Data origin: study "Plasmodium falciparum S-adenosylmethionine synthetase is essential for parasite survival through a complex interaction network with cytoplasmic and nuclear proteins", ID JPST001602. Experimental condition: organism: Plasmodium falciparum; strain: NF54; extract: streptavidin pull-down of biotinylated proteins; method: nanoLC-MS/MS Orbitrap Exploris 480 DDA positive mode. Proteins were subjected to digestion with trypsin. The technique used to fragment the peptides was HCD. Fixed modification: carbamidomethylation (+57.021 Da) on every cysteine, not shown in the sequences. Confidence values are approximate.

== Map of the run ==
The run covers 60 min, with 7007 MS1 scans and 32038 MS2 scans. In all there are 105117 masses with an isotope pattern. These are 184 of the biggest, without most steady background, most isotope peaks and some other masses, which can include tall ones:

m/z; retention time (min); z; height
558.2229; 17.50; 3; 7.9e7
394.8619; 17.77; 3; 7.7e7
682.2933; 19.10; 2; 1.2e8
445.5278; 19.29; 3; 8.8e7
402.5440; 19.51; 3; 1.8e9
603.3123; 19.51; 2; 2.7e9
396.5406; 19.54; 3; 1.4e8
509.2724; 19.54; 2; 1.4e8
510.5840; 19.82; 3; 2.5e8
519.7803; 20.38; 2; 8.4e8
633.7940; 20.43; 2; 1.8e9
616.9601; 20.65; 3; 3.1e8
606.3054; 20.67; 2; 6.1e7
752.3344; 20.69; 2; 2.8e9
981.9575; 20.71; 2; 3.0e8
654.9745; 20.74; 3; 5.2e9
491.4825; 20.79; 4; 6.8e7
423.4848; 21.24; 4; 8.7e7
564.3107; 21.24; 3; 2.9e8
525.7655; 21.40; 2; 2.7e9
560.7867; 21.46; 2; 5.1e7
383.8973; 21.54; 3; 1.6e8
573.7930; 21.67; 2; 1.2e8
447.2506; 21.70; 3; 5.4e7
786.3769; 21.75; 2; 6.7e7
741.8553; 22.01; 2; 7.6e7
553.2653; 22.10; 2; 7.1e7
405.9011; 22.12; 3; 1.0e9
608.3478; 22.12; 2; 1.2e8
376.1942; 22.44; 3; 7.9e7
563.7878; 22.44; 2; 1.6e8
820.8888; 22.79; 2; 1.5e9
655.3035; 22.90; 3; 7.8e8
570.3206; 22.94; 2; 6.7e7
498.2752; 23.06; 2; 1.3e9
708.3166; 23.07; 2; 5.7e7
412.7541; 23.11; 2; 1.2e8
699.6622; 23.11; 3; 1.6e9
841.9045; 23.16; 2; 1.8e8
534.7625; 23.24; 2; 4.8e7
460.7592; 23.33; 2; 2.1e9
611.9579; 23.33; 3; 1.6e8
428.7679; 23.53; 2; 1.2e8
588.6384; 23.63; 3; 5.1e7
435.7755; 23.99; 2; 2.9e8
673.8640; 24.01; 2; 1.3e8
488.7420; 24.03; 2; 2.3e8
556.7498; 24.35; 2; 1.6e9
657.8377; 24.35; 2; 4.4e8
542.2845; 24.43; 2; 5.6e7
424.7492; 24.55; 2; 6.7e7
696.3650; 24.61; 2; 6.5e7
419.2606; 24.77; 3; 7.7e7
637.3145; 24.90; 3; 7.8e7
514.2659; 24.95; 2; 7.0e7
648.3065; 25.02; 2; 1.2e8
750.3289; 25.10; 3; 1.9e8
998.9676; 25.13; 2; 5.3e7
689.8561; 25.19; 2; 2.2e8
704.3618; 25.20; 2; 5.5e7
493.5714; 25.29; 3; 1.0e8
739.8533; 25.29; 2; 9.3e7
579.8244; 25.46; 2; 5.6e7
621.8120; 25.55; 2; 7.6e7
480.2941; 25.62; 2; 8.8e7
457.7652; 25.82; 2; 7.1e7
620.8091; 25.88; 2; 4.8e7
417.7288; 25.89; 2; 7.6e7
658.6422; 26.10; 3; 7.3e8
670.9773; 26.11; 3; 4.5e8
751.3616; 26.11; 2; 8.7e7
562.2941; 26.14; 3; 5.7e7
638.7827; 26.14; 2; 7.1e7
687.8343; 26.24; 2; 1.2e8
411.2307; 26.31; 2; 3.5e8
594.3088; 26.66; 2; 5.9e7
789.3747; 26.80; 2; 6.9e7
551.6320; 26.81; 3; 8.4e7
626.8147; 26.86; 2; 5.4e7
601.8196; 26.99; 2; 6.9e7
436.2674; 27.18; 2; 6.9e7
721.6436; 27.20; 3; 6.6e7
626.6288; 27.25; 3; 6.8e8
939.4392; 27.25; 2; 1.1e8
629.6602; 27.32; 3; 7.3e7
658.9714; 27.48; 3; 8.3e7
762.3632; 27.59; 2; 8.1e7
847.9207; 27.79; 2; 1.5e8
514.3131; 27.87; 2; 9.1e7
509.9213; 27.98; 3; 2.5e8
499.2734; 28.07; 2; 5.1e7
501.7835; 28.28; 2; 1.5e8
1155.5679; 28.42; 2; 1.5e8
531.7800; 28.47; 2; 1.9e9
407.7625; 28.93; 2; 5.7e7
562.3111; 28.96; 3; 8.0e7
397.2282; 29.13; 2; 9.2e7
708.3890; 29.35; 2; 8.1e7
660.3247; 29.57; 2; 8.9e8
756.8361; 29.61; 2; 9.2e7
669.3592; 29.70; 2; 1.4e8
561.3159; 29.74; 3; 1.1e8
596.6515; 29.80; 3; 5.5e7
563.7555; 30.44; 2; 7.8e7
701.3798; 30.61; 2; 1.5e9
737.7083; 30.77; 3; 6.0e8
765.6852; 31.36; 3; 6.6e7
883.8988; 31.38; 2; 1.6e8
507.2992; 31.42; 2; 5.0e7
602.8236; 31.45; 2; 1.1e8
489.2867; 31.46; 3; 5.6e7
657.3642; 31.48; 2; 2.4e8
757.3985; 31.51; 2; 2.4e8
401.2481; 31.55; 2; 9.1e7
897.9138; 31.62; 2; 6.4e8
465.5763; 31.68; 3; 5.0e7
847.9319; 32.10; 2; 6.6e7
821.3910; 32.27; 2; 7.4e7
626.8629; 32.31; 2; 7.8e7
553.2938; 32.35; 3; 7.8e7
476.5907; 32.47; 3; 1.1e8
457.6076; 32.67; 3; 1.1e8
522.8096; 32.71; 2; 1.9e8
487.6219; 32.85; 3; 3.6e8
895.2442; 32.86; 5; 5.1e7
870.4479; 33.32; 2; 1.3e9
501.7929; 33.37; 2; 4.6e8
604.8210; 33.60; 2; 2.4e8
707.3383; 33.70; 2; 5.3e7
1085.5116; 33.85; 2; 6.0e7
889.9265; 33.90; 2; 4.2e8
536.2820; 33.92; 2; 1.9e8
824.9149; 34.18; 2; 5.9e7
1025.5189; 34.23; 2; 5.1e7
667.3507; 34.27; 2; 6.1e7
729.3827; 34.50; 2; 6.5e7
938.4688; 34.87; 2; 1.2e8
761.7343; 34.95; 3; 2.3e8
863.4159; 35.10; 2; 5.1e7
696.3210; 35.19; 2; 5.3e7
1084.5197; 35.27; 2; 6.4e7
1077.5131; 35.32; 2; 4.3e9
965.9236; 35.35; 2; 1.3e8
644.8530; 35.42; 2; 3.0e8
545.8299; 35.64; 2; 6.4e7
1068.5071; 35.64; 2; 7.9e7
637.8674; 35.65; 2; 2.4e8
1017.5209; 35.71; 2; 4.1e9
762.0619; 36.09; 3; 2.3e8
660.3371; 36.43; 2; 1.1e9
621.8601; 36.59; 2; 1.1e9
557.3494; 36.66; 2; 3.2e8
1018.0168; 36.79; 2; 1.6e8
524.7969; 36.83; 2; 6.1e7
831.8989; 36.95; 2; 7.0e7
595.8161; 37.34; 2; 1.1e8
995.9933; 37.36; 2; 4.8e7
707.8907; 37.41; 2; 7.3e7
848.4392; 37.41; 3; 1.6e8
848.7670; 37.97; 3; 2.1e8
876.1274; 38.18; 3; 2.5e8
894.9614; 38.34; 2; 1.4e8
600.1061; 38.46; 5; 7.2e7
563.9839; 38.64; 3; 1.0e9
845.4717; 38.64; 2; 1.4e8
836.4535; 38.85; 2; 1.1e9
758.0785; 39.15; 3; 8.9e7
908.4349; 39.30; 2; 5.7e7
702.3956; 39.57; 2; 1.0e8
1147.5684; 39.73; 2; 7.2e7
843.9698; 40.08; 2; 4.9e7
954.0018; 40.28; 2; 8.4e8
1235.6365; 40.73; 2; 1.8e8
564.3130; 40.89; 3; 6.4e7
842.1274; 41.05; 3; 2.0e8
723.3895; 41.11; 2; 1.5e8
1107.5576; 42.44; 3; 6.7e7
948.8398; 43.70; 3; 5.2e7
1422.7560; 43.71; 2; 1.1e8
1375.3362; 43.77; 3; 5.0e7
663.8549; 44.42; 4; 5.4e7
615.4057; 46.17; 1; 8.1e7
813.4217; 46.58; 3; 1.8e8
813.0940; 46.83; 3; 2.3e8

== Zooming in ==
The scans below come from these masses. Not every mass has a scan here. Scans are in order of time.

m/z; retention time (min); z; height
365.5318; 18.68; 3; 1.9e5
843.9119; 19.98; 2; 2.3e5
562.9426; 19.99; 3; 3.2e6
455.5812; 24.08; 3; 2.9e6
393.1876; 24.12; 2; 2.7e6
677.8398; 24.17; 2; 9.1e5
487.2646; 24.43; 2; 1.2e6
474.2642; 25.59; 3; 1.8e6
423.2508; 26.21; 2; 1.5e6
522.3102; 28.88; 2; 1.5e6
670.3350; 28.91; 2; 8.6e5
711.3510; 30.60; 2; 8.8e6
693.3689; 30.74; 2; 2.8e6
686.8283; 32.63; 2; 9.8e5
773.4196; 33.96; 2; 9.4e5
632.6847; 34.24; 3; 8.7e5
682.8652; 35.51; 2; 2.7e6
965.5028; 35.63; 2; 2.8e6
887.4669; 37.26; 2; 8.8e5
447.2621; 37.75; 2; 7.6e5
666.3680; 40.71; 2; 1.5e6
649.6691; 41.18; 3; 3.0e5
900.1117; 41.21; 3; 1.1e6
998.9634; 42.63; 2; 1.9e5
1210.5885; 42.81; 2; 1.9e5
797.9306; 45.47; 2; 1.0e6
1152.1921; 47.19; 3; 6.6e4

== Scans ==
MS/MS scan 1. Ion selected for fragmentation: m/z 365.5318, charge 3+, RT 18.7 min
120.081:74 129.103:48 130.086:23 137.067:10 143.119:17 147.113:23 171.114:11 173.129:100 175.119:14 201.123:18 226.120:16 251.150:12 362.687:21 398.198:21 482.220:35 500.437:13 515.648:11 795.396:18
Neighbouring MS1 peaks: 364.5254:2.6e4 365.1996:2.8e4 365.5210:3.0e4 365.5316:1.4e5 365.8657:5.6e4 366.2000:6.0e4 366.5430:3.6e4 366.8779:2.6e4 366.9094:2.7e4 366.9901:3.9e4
Best match: SLVANKFCR [secure]
Peak annotations: imm(F) at 120.081 | VA-CO internal at 143.119 | VA internal at 171.114 | a2+ at 173.129 | y1+ at 175.119 | b2+ at 201.123 | y5++ at 362.687 | y6++ at 398.198 | y3+ at 482.220 | y6+ at 795.396

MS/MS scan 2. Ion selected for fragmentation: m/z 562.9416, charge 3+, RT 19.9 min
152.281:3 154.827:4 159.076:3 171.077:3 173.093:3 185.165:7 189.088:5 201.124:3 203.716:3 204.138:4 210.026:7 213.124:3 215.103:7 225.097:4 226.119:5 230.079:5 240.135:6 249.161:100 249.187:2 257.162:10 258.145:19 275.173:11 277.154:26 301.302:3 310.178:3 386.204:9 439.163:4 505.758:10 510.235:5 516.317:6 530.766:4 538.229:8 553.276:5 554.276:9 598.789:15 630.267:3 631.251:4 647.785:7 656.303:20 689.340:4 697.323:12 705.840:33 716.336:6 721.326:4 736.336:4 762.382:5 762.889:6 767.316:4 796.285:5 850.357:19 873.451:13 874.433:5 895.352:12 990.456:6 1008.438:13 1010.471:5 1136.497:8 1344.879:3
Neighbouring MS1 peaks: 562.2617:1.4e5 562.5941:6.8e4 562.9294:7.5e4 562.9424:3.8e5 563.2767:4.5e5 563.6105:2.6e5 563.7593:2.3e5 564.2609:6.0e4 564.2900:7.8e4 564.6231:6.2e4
Best match: YLVDADHNNELQQK [secure]
Peak annotations: VD internal at 215.103 | a2+ at 249.161 | y2-H2O+ at 257.162 | y2-NH3+ at 258.145 | y2+ at 275.173 | b2+ at 277.154 | y3-NH3+ at 386.204 | DADH internal at 439.163 | y8++ at 505.758 | y4+ at 516.317 | y10++ at 598.789 | y11-NH3++ at 647.785 | y11++ at 656.303 | y12-NH3++ at 697.323 | y12++ at 705.840 | y13++ at 762.382 | y13++ M+1 at 762.889 | y7+ at 873.451

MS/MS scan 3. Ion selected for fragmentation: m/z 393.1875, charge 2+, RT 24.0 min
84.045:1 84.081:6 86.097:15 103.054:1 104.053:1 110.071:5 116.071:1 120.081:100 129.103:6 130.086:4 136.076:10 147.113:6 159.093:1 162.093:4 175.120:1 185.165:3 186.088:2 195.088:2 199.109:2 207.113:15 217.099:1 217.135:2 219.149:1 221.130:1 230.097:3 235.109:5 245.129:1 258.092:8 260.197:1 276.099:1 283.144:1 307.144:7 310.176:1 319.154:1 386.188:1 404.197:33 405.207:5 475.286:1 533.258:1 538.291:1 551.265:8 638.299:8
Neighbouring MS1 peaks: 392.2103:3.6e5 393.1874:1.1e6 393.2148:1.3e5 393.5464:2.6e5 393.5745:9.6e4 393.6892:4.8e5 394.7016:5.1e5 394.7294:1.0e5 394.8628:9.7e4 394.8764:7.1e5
Best match: none found

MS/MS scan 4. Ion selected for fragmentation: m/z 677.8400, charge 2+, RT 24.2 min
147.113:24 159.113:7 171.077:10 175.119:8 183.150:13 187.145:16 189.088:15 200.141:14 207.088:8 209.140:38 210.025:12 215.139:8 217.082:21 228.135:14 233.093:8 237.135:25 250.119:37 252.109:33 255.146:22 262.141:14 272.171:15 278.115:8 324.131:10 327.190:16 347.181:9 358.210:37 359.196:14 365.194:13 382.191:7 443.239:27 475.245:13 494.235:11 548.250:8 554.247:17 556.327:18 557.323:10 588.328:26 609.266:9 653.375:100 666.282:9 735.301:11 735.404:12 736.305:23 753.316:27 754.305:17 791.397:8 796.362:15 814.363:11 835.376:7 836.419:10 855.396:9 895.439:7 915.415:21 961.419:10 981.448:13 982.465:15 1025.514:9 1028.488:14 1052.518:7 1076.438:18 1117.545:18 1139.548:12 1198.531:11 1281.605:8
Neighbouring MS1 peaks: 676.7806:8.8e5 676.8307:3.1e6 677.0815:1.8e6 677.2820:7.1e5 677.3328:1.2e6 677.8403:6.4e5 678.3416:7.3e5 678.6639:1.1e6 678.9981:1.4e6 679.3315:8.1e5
Best match: SEINNYYLPNK [probable]
Peak annotations: y1+ at 147.113 | a2+ at 189.088 | b2+ at 217.082 | y3+ at 358.210 | y8+ at 1025.514
Looks chimeric with: RGNFLFTSESVNEGHPDK/3 at m/z 678.66, with y2+ at 262.141 | y3+ at 359.196 | b4+ at 475.245 | b5+ at 588.328 | y7+ at 796.362 | y9+ at 982.465 | b9+ at 1052.518 | b10+ at 1139.548 | y11+ at 1198.531

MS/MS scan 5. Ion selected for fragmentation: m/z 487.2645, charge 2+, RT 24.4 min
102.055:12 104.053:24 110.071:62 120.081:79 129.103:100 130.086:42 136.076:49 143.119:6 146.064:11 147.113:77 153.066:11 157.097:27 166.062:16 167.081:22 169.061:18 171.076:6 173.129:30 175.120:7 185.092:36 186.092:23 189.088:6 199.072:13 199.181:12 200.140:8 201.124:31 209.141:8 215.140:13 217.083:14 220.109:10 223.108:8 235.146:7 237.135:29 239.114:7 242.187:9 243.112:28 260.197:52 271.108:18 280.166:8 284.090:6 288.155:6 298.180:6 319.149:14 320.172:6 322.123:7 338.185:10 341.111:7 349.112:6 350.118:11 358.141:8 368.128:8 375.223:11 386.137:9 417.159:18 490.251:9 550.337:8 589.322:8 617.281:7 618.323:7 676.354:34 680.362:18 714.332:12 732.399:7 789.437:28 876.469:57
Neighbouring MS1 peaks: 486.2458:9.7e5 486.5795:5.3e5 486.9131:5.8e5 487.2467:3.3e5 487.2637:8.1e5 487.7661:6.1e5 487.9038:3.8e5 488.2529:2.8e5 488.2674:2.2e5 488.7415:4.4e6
Best match: PSLSVDDIK [secure]
Peak annotations: y1-H2O+ at 129.103 | y1-NH3+ at 130.086 | y1+ at 147.113 | a2+ at 157.097 | b2-H2O+ at 167.081 | b2+ at 185.092 | y2-H2O+ at 242.187 | y2+ at 260.197 | b3-H2O+ at 280.166 | SLS internal at 288.155 | b3+ at 298.180 | y3+ at 375.223 | y4+ at 490.251 | y5+ at 589.322 | y6+ at 676.354 | b7+ at 714.332 | y7+ at 789.437 | y8+ at 876.469

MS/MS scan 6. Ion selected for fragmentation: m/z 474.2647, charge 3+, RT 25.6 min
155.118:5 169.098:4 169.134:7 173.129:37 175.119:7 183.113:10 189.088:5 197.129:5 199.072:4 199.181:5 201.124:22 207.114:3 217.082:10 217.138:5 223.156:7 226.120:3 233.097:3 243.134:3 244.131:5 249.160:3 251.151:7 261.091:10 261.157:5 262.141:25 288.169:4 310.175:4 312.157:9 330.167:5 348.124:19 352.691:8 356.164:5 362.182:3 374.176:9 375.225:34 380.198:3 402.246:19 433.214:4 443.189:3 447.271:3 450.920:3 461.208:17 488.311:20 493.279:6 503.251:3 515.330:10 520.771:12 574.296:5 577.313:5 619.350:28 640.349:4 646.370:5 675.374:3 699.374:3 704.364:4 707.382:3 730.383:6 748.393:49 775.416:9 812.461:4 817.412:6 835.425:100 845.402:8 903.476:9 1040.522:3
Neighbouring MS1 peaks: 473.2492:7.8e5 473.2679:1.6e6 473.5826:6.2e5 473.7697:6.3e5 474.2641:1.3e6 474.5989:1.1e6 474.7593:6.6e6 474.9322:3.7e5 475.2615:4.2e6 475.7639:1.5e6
Best match: APVIHQEMIGGLR [probable]
Peak annotations: b2+ at 169.098 | y1+ at 175.119 | y4+ at 402.246 | y5+ at 515.330 | y9++ at 520.771 | y10++ at 577.313 | b6+ at 646.370 | y12++ at 675.374 | b7+ at 775.416 | y8+ at 903.476

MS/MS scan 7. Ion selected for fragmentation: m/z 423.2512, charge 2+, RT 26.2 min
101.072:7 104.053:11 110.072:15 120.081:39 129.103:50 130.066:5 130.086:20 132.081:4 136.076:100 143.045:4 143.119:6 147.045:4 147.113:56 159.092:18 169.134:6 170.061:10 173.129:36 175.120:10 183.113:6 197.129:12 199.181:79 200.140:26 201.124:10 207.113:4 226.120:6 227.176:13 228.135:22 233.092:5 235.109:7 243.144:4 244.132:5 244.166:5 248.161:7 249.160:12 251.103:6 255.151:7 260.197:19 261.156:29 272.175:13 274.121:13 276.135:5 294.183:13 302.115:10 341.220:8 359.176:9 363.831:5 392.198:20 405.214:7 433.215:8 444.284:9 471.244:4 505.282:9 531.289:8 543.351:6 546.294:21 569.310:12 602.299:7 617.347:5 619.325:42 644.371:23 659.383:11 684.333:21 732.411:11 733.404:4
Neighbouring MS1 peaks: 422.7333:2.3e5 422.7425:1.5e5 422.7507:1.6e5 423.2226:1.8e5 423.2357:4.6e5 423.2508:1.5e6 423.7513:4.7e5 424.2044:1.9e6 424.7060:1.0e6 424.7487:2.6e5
Best match: LLNIMNK [favoured]; or LINLMNK [outside chance]
Peak annotations for the leading candidate: imm(M) at 104.053 | y1-H2O+ at 129.103 | y1-NH3+ at 130.086 | y1+ at 147.113 | a2+ at 199.181 | b2+ at 227.176 | y2-H2O+ at 243.144 | y2-NH3+ at 244.132 | y2+ at 261.156 | b3+ at 341.220 | NIM internal at 359.176 | y3+ at 392.198 | y4+ at 505.282 | y5-NH3+ at 602.299 | y5+ at 619.325 | y6+ at 732.411

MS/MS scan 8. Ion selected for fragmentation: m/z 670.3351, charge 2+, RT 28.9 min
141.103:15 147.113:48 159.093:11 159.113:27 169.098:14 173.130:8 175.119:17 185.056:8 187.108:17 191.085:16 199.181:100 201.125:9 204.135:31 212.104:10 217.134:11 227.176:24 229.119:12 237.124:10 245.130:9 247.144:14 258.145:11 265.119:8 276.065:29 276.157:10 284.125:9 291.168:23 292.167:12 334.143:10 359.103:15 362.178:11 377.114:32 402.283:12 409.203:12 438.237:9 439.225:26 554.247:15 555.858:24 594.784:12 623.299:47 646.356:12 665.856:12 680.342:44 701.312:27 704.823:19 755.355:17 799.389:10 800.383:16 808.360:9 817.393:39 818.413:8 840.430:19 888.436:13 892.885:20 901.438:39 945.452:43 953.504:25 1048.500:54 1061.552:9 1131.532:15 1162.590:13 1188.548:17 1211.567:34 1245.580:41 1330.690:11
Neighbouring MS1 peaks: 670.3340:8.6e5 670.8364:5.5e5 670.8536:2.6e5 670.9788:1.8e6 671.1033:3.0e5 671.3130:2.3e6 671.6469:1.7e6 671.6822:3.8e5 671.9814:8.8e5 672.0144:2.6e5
Best match: KYFTVFDYEK [secure]
Peak annotations: y1+ at 147.113 | y2-H2O+ at 258.145 | y2+ at 276.157 | b2+ at 292.167 | y3+ at 439.225 | y4+ at 554.247 | y5+ at 701.312 | y6+ at 800.383 | b7+ at 901.438 | y8+ at 1048.500 | y9+ at 1211.567
Looks chimeric with: IICDTYGGWGAHGGGAFSGK/3 at m/z 670.98, with y2+ at 204.135 | b2+ at 227.176 | y3+ at 291.168 | y4+ at 438.237 | y8+ at 680.342 | y9+ at 817.393 | y10+ at 888.436 | y11+ at 945.452 | y12+ at 1131.532 | y14+ at 1245.580

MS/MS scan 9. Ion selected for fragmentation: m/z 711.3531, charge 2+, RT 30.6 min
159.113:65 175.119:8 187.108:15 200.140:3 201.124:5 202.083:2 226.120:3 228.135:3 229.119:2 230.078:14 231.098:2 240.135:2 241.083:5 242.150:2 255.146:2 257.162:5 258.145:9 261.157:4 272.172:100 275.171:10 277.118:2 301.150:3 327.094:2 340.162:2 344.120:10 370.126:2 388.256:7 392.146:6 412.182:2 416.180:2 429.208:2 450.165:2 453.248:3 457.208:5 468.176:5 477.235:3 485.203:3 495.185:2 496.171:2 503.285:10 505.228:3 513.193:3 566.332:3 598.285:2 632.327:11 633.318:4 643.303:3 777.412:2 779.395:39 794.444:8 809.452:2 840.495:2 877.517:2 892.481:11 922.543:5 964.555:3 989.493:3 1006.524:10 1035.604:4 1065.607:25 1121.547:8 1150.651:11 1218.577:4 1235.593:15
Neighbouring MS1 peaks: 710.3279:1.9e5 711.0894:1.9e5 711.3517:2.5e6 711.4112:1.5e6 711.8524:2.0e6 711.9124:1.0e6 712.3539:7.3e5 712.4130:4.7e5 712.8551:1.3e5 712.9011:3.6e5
Best match: SVNDNIFEDIQK [secure]
Peak annotations: a2+ at 159.113 | b2+ at 187.108 | NI-CO internal at 200.140 | ND-CO internal at 202.083 | NI internal at 228.135 | ND internal at 230.078 | IQ internal at 242.150 | y2-H2O+ at 257.162 | y2-NH3+ at 258.145 | y2+ at 275.171 | FE internal at 277.118 | b3+ at 301.150 | NDN internal at 344.120 | y3+ at 388.256 | FED internal at 392.146 | b4+ at 416.180 | NDNI internal at 457.208 | y4+ at 503.285 | IFED internal at 505.228 | b5-NH3+ at 513.193 | y5+ at 632.327 | b6+ at 643.303 | y6+ at 779.395 | y7+ at 892.481 | y8-NH3+ at 989.493 | y8+ at 1006.524 | y9+ at 1121.547 | y10-NH3+ at 1218.577 | y10+ at 1235.593
Looks chimeric with: DLKPQNLLIDPR/2 at m/z 711.41, with y1+ at 175.119 | b2+ at 229.119 | y2+ at 272.172 | b7+ at 809.452 | y7+ at 840.495 | b8+ at 922.543 | y9+ at 1065.607 | b10+ at 1150.651

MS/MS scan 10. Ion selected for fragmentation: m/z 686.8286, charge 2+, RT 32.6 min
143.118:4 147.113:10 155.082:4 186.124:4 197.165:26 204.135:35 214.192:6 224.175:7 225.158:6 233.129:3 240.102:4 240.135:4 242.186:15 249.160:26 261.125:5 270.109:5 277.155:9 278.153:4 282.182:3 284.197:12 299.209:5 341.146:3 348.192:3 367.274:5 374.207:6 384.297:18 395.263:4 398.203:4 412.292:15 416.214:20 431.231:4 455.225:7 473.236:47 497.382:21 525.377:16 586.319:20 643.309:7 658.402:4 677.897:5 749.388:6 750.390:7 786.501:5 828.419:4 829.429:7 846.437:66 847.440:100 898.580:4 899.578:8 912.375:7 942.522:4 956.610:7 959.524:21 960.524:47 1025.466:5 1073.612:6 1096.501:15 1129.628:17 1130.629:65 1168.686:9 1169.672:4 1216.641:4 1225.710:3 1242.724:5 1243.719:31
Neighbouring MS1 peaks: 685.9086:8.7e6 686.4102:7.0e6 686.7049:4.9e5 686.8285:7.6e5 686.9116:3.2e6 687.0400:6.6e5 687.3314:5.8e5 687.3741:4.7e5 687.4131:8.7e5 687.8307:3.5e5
Best match: YIALNFDEEMK [uncertain]
Peak annotations: y1+ at 147.113 | a2+ at 249.160 | y2-NH3+ at 261.125 | b2+ at 277.155 | y2+ at 278.153 | b3+ at 348.192 | y7+ at 912.375 | y8+ at 1025.466 | y9+ at 1096.501

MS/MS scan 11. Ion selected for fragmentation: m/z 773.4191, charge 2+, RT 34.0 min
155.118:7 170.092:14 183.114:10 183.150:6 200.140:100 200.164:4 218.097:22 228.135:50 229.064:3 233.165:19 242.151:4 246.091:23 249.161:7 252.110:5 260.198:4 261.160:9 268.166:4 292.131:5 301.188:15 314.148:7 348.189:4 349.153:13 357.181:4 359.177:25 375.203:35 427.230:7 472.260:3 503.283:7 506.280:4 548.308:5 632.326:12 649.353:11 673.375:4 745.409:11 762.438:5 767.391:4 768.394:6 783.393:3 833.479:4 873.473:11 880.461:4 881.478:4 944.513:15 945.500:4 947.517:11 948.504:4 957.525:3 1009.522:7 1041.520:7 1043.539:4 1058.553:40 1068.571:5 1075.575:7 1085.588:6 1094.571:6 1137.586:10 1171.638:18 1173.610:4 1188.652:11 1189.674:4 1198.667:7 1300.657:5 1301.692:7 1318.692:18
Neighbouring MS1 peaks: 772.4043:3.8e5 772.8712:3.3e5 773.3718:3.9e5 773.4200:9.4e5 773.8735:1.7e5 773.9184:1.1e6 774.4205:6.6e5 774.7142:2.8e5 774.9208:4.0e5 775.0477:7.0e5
Best match: NIFINAQIENLEK [secure]
Peak annotations: a2+ at 200.140 | b2+ at 228.135 | IF-CO internal at 233.165 | QI internal at 242.151 | IF internal at 261.160 | NAQ internal at 314.148 | b3+ at 375.203 | INAQ internal at 427.230 | y4+ at 503.283 | y5+ at 632.326 | b6+ at 673.375 | y6+ at 745.409 | y7+ at 873.473 | y8+ at 944.513 | y9-NH3+ at 1041.520 | b9+ at 1043.539 | y9+ at 1058.553 | y10+ at 1171.638 | y11-NH3+ at 1301.692 | y11+ at 1318.692

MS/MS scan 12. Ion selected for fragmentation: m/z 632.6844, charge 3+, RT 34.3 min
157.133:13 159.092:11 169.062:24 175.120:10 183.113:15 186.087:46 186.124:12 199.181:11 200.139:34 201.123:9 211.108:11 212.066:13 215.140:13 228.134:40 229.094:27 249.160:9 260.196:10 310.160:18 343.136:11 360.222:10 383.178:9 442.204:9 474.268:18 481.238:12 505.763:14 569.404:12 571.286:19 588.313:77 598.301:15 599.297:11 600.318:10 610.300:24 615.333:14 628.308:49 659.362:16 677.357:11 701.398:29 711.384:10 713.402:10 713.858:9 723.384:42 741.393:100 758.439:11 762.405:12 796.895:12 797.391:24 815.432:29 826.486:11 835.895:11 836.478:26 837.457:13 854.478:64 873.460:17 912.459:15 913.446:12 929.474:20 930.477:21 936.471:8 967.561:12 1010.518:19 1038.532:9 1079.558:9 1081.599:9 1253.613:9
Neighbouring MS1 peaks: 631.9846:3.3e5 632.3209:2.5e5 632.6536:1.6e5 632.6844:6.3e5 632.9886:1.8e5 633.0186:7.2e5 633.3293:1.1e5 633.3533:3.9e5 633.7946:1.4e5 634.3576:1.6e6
Best match: ELTHFLILNNINNNVK [secure]
Peak annotations: LN-CO internal at 200.139 | a2+ at 215.140 | LN internal at 228.134 | NN internal at 229.094 | NNN internal at 343.136 | y3+ at 360.222 | NNNV internal at 442.204 | y4+ at 474.268 | b4+ at 481.238 | y5-NH3+ at 571.286 | y5+ at 588.313 | b5-H2O+ at 610.300 | b5+ at 628.308 | y6+ at 701.398 | a6+ at 713.402 | b6-H2O+ at 723.384 | b6+ at 741.393 | y7+ at 815.432 | a7+ at 826.486 | b7-H2O+ at 836.478 | b7+ at 854.478 | y8-NH3+ at 912.459 | y8+ at 929.474 | y8+ M+1 at 930.477 | b8+ at 967.561 | b9+ at 1081.599

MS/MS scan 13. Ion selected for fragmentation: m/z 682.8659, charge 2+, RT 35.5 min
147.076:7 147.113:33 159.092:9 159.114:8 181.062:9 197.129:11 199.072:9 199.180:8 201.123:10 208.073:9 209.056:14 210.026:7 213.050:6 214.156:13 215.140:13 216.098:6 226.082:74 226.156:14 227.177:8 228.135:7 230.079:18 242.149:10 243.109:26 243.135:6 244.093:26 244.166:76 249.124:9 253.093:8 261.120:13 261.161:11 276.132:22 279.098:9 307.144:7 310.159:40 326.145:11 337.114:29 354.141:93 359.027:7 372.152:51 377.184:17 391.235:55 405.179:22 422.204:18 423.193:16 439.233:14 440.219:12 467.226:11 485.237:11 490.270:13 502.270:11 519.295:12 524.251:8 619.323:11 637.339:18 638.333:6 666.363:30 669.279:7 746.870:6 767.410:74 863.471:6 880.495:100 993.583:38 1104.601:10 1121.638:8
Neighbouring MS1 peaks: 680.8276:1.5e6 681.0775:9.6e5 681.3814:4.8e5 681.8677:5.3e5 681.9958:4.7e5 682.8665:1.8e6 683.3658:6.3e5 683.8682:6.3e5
Best match: ENQILTFQFPK [secure]
Peak annotations: y1+ at 147.113 | LT-H2O internal at 197.129 | IL-CO internal at 199.180 | QI-CO internal at 214.156 | LT internal at 215.140 | a2+ at 216.098 | b2-H2O+ at 226.082 | y2-H2O+ at 226.156 | IL internal at 227.177 | QI internal at 242.149 | NQ internal at 243.109 | b2+ at 244.093 | y2+ at 244.166 | TF internal at 249.124 | b3-H2O+ at 354.141 | b3+ at 372.152 | TFQ internal at 377.184 | y3+ at 391.235 | b4-H2O+ at 467.226 | b4+ at 485.237 | LTFQ internal at 490.270 | y4-NH3+ at 502.270 | y4+ at 519.295 | TFQF internal at 524.251 | y5+ at 666.363 | y6+ at 767.410 | y7-NH3+ at 863.471 | y7+ at 880.495 | y8+ at 993.583 | y9-NH3+ at 1104.601 | y9+ at 1121.638

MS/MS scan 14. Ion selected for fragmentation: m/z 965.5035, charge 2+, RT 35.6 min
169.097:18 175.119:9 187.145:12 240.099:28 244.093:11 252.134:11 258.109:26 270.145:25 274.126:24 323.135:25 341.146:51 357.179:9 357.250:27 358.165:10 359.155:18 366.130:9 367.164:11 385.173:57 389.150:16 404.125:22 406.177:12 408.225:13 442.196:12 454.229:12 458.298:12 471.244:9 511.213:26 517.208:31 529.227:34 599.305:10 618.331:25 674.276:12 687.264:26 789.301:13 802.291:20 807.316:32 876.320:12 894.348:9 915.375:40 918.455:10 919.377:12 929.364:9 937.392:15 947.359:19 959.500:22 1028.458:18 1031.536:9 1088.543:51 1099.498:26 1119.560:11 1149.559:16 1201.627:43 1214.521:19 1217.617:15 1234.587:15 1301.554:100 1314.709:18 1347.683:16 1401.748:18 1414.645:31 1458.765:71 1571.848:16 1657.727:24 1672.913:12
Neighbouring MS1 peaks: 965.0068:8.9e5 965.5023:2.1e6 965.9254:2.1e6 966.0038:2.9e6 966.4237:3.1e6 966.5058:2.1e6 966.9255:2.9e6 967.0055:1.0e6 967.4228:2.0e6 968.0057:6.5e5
Best match: EQTIGSLIENNICTPIK [secure]
Peak annotations: b2-H2O+ at 240.099 | b2+ at 258.109 | b3-H2O+ at 341.146 | IEN internal at 357.179 | y3+ at 357.250 | b3+ at 359.155 | b4-H2O+ at 454.229 | y4+ at 458.298 | y8-H2O++ at 471.244 | y5+ at 618.331 | y8+ at 959.500 | y9+ at 1088.543 | y10+ at 1201.627 | y11+ at 1314.709 | y12+ at 1401.748 | y13+ at 1458.765 | y14+ at 1571.848

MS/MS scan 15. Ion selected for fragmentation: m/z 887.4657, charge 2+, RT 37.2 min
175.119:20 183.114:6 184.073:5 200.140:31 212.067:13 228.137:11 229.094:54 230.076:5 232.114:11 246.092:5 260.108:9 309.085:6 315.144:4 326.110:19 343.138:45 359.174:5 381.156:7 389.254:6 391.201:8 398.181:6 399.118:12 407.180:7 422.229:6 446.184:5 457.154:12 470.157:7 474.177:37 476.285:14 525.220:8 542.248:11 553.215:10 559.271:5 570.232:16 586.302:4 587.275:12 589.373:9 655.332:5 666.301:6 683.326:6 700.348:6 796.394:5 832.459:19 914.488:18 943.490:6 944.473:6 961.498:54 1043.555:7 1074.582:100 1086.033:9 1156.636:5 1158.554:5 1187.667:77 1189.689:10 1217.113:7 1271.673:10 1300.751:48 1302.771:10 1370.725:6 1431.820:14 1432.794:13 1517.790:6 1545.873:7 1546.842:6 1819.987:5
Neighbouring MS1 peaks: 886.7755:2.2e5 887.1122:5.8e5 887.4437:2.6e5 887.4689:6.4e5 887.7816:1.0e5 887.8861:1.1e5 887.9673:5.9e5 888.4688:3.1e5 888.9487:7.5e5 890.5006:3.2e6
Best match: NNNMLIIENEISTIR [secure]
Peak annotations: y1+ at 175.119 | b2-NH3+ at 212.067 | b2+ at 229.094 | NM internal at 246.092 | a3+ at 315.144 | b3-NH3+ at 326.110 | b3+ at 343.138 | NML internal at 359.174 | y3+ at 389.254 | a4+ at 446.184 | b4-NH3+ at 457.154 | b4+ at 474.177 | y4+ at 476.285 | b5-NH3+ at 570.232 | y5+ at 589.373 | b6-NH3+ at 683.326 | b6+ at 700.348 | y7+ at 832.459 | y8-H2O+ at 943.490 | y8-NH3+ at 944.473 | y8+ at 961.498 | y9+ at 1074.582 | y10+ at 1187.667 | y11+ at 1300.751

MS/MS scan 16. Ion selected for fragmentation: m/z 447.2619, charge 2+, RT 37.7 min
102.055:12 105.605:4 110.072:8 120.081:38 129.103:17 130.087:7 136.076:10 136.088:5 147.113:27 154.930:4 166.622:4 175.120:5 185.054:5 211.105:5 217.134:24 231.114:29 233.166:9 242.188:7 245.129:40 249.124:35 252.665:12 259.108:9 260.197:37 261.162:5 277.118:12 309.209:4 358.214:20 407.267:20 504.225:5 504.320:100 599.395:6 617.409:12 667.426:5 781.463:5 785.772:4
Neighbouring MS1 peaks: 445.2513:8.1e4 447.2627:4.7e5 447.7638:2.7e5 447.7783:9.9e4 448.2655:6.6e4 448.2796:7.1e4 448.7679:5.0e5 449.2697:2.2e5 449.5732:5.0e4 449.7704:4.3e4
Best match: EFLPFLK [secure]
Peak annotations: a1+ at 102.055 | imm(F) at 120.081 | y1-H2O+ at 129.103 | y1-NH3+ at 130.087 | y1+ at 147.113 | PF-CO internal at 217.134 | FL-CO internal at 233.166 | y2-H2O+ at 242.188 | PF internal at 245.129 | a2+ at 249.124 | y4++ at 252.665 | b2-H2O+ at 259.108 | y2+ at 260.197 | FL internal at 261.162 | b2+ at 277.118 | y5++ at 309.209 | FLP internal at 358.214 | y3+ at 407.267 | y4+ at 504.320 | y5+ at 617.409

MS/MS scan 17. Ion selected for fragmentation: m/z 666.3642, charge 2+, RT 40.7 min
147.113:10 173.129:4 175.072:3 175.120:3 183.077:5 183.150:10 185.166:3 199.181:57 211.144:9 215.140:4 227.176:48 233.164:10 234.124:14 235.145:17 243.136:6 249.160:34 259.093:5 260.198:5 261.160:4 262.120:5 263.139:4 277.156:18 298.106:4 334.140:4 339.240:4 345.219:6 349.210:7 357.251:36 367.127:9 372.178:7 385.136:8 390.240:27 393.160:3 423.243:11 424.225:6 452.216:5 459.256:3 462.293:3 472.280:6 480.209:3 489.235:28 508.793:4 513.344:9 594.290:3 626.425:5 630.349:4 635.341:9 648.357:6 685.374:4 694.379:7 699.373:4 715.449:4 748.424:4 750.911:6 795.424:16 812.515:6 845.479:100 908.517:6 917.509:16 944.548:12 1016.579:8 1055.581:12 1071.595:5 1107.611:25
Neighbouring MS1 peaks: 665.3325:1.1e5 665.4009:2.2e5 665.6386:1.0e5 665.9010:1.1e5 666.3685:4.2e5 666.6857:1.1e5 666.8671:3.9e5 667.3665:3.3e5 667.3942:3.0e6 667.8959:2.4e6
Best match: YIFIFGEITTK [probable]
Peak annotations: y1+ at 147.113 | a2+ at 249.160 | b2+ at 277.156 | y3+ at 349.210 | b3+ at 424.225 | y4+ at 462.293 | y6-H2O+ at 630.349 | y6+ at 648.357 | y7+ at 795.424 | y8+ at 908.517 | y9+ at 1055.581

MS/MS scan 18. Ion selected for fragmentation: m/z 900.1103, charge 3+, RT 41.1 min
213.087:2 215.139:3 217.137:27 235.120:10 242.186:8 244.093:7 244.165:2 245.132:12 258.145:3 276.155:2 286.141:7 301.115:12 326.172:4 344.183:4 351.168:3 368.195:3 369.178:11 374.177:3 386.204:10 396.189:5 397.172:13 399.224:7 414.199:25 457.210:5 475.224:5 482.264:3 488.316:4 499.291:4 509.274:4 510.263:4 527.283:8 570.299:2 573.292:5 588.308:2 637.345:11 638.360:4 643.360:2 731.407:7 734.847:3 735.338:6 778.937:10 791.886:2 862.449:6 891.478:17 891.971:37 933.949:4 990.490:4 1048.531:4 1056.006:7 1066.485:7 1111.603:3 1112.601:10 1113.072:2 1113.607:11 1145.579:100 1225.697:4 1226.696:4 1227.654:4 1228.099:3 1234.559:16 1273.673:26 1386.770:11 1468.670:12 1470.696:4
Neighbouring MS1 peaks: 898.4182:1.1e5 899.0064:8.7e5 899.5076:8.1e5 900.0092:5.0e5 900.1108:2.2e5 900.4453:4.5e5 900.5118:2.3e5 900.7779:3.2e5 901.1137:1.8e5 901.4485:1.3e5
Best match: MIETLMLADVLPHPAPAYTDNEEK [probable]
Peak annotations: a2+ at 217.137 | b2+ at 245.132 | y2-H2O+ at 258.145 | y2+ at 276.155 | ADV internal at 286.141 | IET-H2O internal at 326.172 | IET internal at 344.183 | b3+ at 374.177 | LADV internal at 399.224 | b4-H2O+ at 457.210 | b4+ at 475.224 | b5-H2O+ at 570.299 | b5+ at 588.308 | y13++ at 734.847 | b17-H2O++ at 891.971 | y17++ at 933.949 | y18++ at 990.490 | y19++ at 1056.006 | y9+ at 1066.485 | y11+ at 1234.559 | y13+ at 1468.670

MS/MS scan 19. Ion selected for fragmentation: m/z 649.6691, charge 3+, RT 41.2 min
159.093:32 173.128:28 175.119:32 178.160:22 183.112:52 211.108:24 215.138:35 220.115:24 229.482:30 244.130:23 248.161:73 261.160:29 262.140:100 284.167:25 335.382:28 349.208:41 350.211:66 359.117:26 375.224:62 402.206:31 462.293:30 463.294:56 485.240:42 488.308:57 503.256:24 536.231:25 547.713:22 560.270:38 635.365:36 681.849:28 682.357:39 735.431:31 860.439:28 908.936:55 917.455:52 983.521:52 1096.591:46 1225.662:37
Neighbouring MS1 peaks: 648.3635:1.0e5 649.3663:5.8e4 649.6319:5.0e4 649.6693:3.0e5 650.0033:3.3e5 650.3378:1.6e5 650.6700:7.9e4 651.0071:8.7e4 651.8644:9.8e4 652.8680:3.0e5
Best match: INDELHELSNFFLIDK [secure]
Peak annotations: b2-NH3+ at 211.108 | y2-H2O+ at 244.130 | FL internal at 261.160 | y2+ at 262.140 | NDE internal at 359.117 | y3+ at 375.224 | y4+ at 488.308 | y5+ at 635.365 | y11++ at 681.849 | y11++ M+1 at 682.357 | y14++ at 860.439 | y15-NH3++ at 908.936 | y15++ at 917.455 | y8+ at 983.521 | y9+ at 1096.591 | y10+ at 1225.662

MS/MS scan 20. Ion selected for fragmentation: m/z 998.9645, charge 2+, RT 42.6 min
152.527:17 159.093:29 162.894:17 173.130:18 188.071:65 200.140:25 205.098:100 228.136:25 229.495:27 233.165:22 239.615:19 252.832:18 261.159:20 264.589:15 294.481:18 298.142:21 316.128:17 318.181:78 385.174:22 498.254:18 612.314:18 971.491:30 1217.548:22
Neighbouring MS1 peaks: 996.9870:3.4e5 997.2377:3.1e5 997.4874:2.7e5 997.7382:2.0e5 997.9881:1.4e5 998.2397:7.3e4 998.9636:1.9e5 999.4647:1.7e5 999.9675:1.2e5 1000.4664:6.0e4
Best match: none found

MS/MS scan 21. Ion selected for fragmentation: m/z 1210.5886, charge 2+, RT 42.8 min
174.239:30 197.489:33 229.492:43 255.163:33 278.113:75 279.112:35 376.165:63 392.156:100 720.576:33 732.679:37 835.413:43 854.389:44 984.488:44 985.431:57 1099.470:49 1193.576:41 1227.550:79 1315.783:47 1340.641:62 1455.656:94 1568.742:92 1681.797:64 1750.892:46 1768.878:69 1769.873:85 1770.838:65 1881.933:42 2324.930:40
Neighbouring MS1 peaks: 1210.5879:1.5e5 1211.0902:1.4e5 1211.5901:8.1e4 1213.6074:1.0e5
Best match: YNNFLSLLDIQNMNNTTNYK [secure]
Peak annotations: b2+ at 278.113 | NNF internal at 376.165 | b3+ at 392.156 | b7-NH3+ at 835.413 | y7+ at 854.389 | y8+ at 985.431 | y9+ at 1099.470 | y10+ at 1227.550 | y11+ at 1340.641 | y12+ at 1455.656 | y13+ at 1568.742 | y14+ at 1681.797 | y15+ at 1768.878 | y15+ M+1 at 1769.873 | y16+ at 1881.933

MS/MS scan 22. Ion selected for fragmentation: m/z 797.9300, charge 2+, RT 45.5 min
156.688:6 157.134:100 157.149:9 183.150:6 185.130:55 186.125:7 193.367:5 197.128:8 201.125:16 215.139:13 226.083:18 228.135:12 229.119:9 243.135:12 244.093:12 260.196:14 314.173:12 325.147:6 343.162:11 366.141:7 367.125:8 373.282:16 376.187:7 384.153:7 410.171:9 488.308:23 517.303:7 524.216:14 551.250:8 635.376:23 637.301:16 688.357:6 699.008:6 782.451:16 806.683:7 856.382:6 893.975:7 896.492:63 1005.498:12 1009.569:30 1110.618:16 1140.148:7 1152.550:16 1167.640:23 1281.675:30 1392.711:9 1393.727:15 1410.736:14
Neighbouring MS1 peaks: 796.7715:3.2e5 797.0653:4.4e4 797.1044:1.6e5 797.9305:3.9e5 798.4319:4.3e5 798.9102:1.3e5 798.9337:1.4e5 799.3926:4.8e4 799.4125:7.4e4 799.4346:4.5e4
Best match: ALENGTINFFDLLK [secure]
Peak annotations: a2+ at 157.134 | b2+ at 185.130 | TI-H2O internal at 197.128 | DL-CO internal at 201.125 | TI internal at 215.139 | EN-H2O internal at 226.083 | IN internal at 228.135 | DL internal at 229.119 | LE internal at 243.135 | EN internal at 244.093 | y2+ at 260.196 | b3+ at 314.173 | y3+ at 373.282 | FDL internal at 376.187 | FFD internal at 410.171 | y4+ at 488.308 | NFFD internal at 524.216 | y5+ at 635.376 | y6+ at 782.451 | y7+ at 896.492 | y8+ at 1009.569 | y9+ at 1110.618 | y10+ at 1167.640 | y11+ at 1281.675 | y12-H2O+ at 1392.711 | y12-NH3+ at 1393.727 | y12+ at 1410.736

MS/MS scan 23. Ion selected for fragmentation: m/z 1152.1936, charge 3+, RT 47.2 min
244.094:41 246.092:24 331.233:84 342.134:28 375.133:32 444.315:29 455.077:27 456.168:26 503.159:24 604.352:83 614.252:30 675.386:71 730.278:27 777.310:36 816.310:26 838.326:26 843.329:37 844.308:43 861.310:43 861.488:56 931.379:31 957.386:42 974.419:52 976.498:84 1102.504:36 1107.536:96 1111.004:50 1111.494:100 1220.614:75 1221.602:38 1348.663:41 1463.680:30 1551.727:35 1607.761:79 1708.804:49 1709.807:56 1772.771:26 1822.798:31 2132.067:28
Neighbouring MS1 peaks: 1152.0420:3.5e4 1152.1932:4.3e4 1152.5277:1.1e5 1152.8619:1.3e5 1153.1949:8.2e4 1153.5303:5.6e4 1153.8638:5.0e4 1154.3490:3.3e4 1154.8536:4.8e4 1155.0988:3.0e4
Best match: MNEEEDLIFLGPDENTGSDQLMDWACIIAK [secure]
Peak annotations: NE internal at 244.094 | b2+ at 246.092 | y3+ at 331.233 | b3+ at 375.133 | y4+ at 444.315 | EEED internal at 503.159 | y5+ at 604.352 | y6+ at 675.386 | b7-H2O+ at 843.329 | b7-NH3+ at 844.308 | b8-NH3+ at 957.386 | b8+ at 974.419 | y8+ at 976.498 | y20-NH3++ at 1102.504 | y9+ at 1107.536 | y20++ at 1111.004 | y10+ at 1220.614 | y11+ at 1348.663 | y12+ at 1463.680 | y14+ at 1607.761 | y15+ at 1708.804 | y15+ M+1 at 1709.807

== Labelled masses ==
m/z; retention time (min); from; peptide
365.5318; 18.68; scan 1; SLVANKFCR
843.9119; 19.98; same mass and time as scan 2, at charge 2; YLVDADHNNELQQK
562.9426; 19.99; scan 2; YLVDADHNNELQQK
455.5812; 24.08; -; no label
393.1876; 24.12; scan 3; no label
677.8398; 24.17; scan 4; SEINNYYLPNK
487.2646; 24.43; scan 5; PSLSVDDIK
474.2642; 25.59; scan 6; APVIHQEMIGGLR
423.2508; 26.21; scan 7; LLNIMNK (I or L uncertain)
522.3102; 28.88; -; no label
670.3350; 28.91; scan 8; KYFTVFDYEK
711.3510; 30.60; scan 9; SVNDNIFEDIQK
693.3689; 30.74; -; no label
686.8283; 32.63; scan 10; YIALNFDEEMK (uncertain)
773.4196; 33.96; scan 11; NIFINAQIENLEK
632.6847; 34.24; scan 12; ELTHFLILNNINNNVK
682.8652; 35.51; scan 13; ENQILTFQFPK
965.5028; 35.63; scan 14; EQTIGSLIENNICTPIK
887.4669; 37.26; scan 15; NNNMLIIENEISTIR
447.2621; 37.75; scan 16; EFLPFLK
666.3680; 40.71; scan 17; YIFIFGEITTK
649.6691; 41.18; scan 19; INDELHELSNFFLIDK
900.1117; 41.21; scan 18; MIETLMLADVLPHPAPAYTDNEEK
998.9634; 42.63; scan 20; no label
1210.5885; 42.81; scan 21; YNNFLSLLDIQNMNNTTNYK
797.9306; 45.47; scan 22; ALENGTINFFDLLK
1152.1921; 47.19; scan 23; MNEEEDLIFLGPDENTGSDQLMDWACIIAK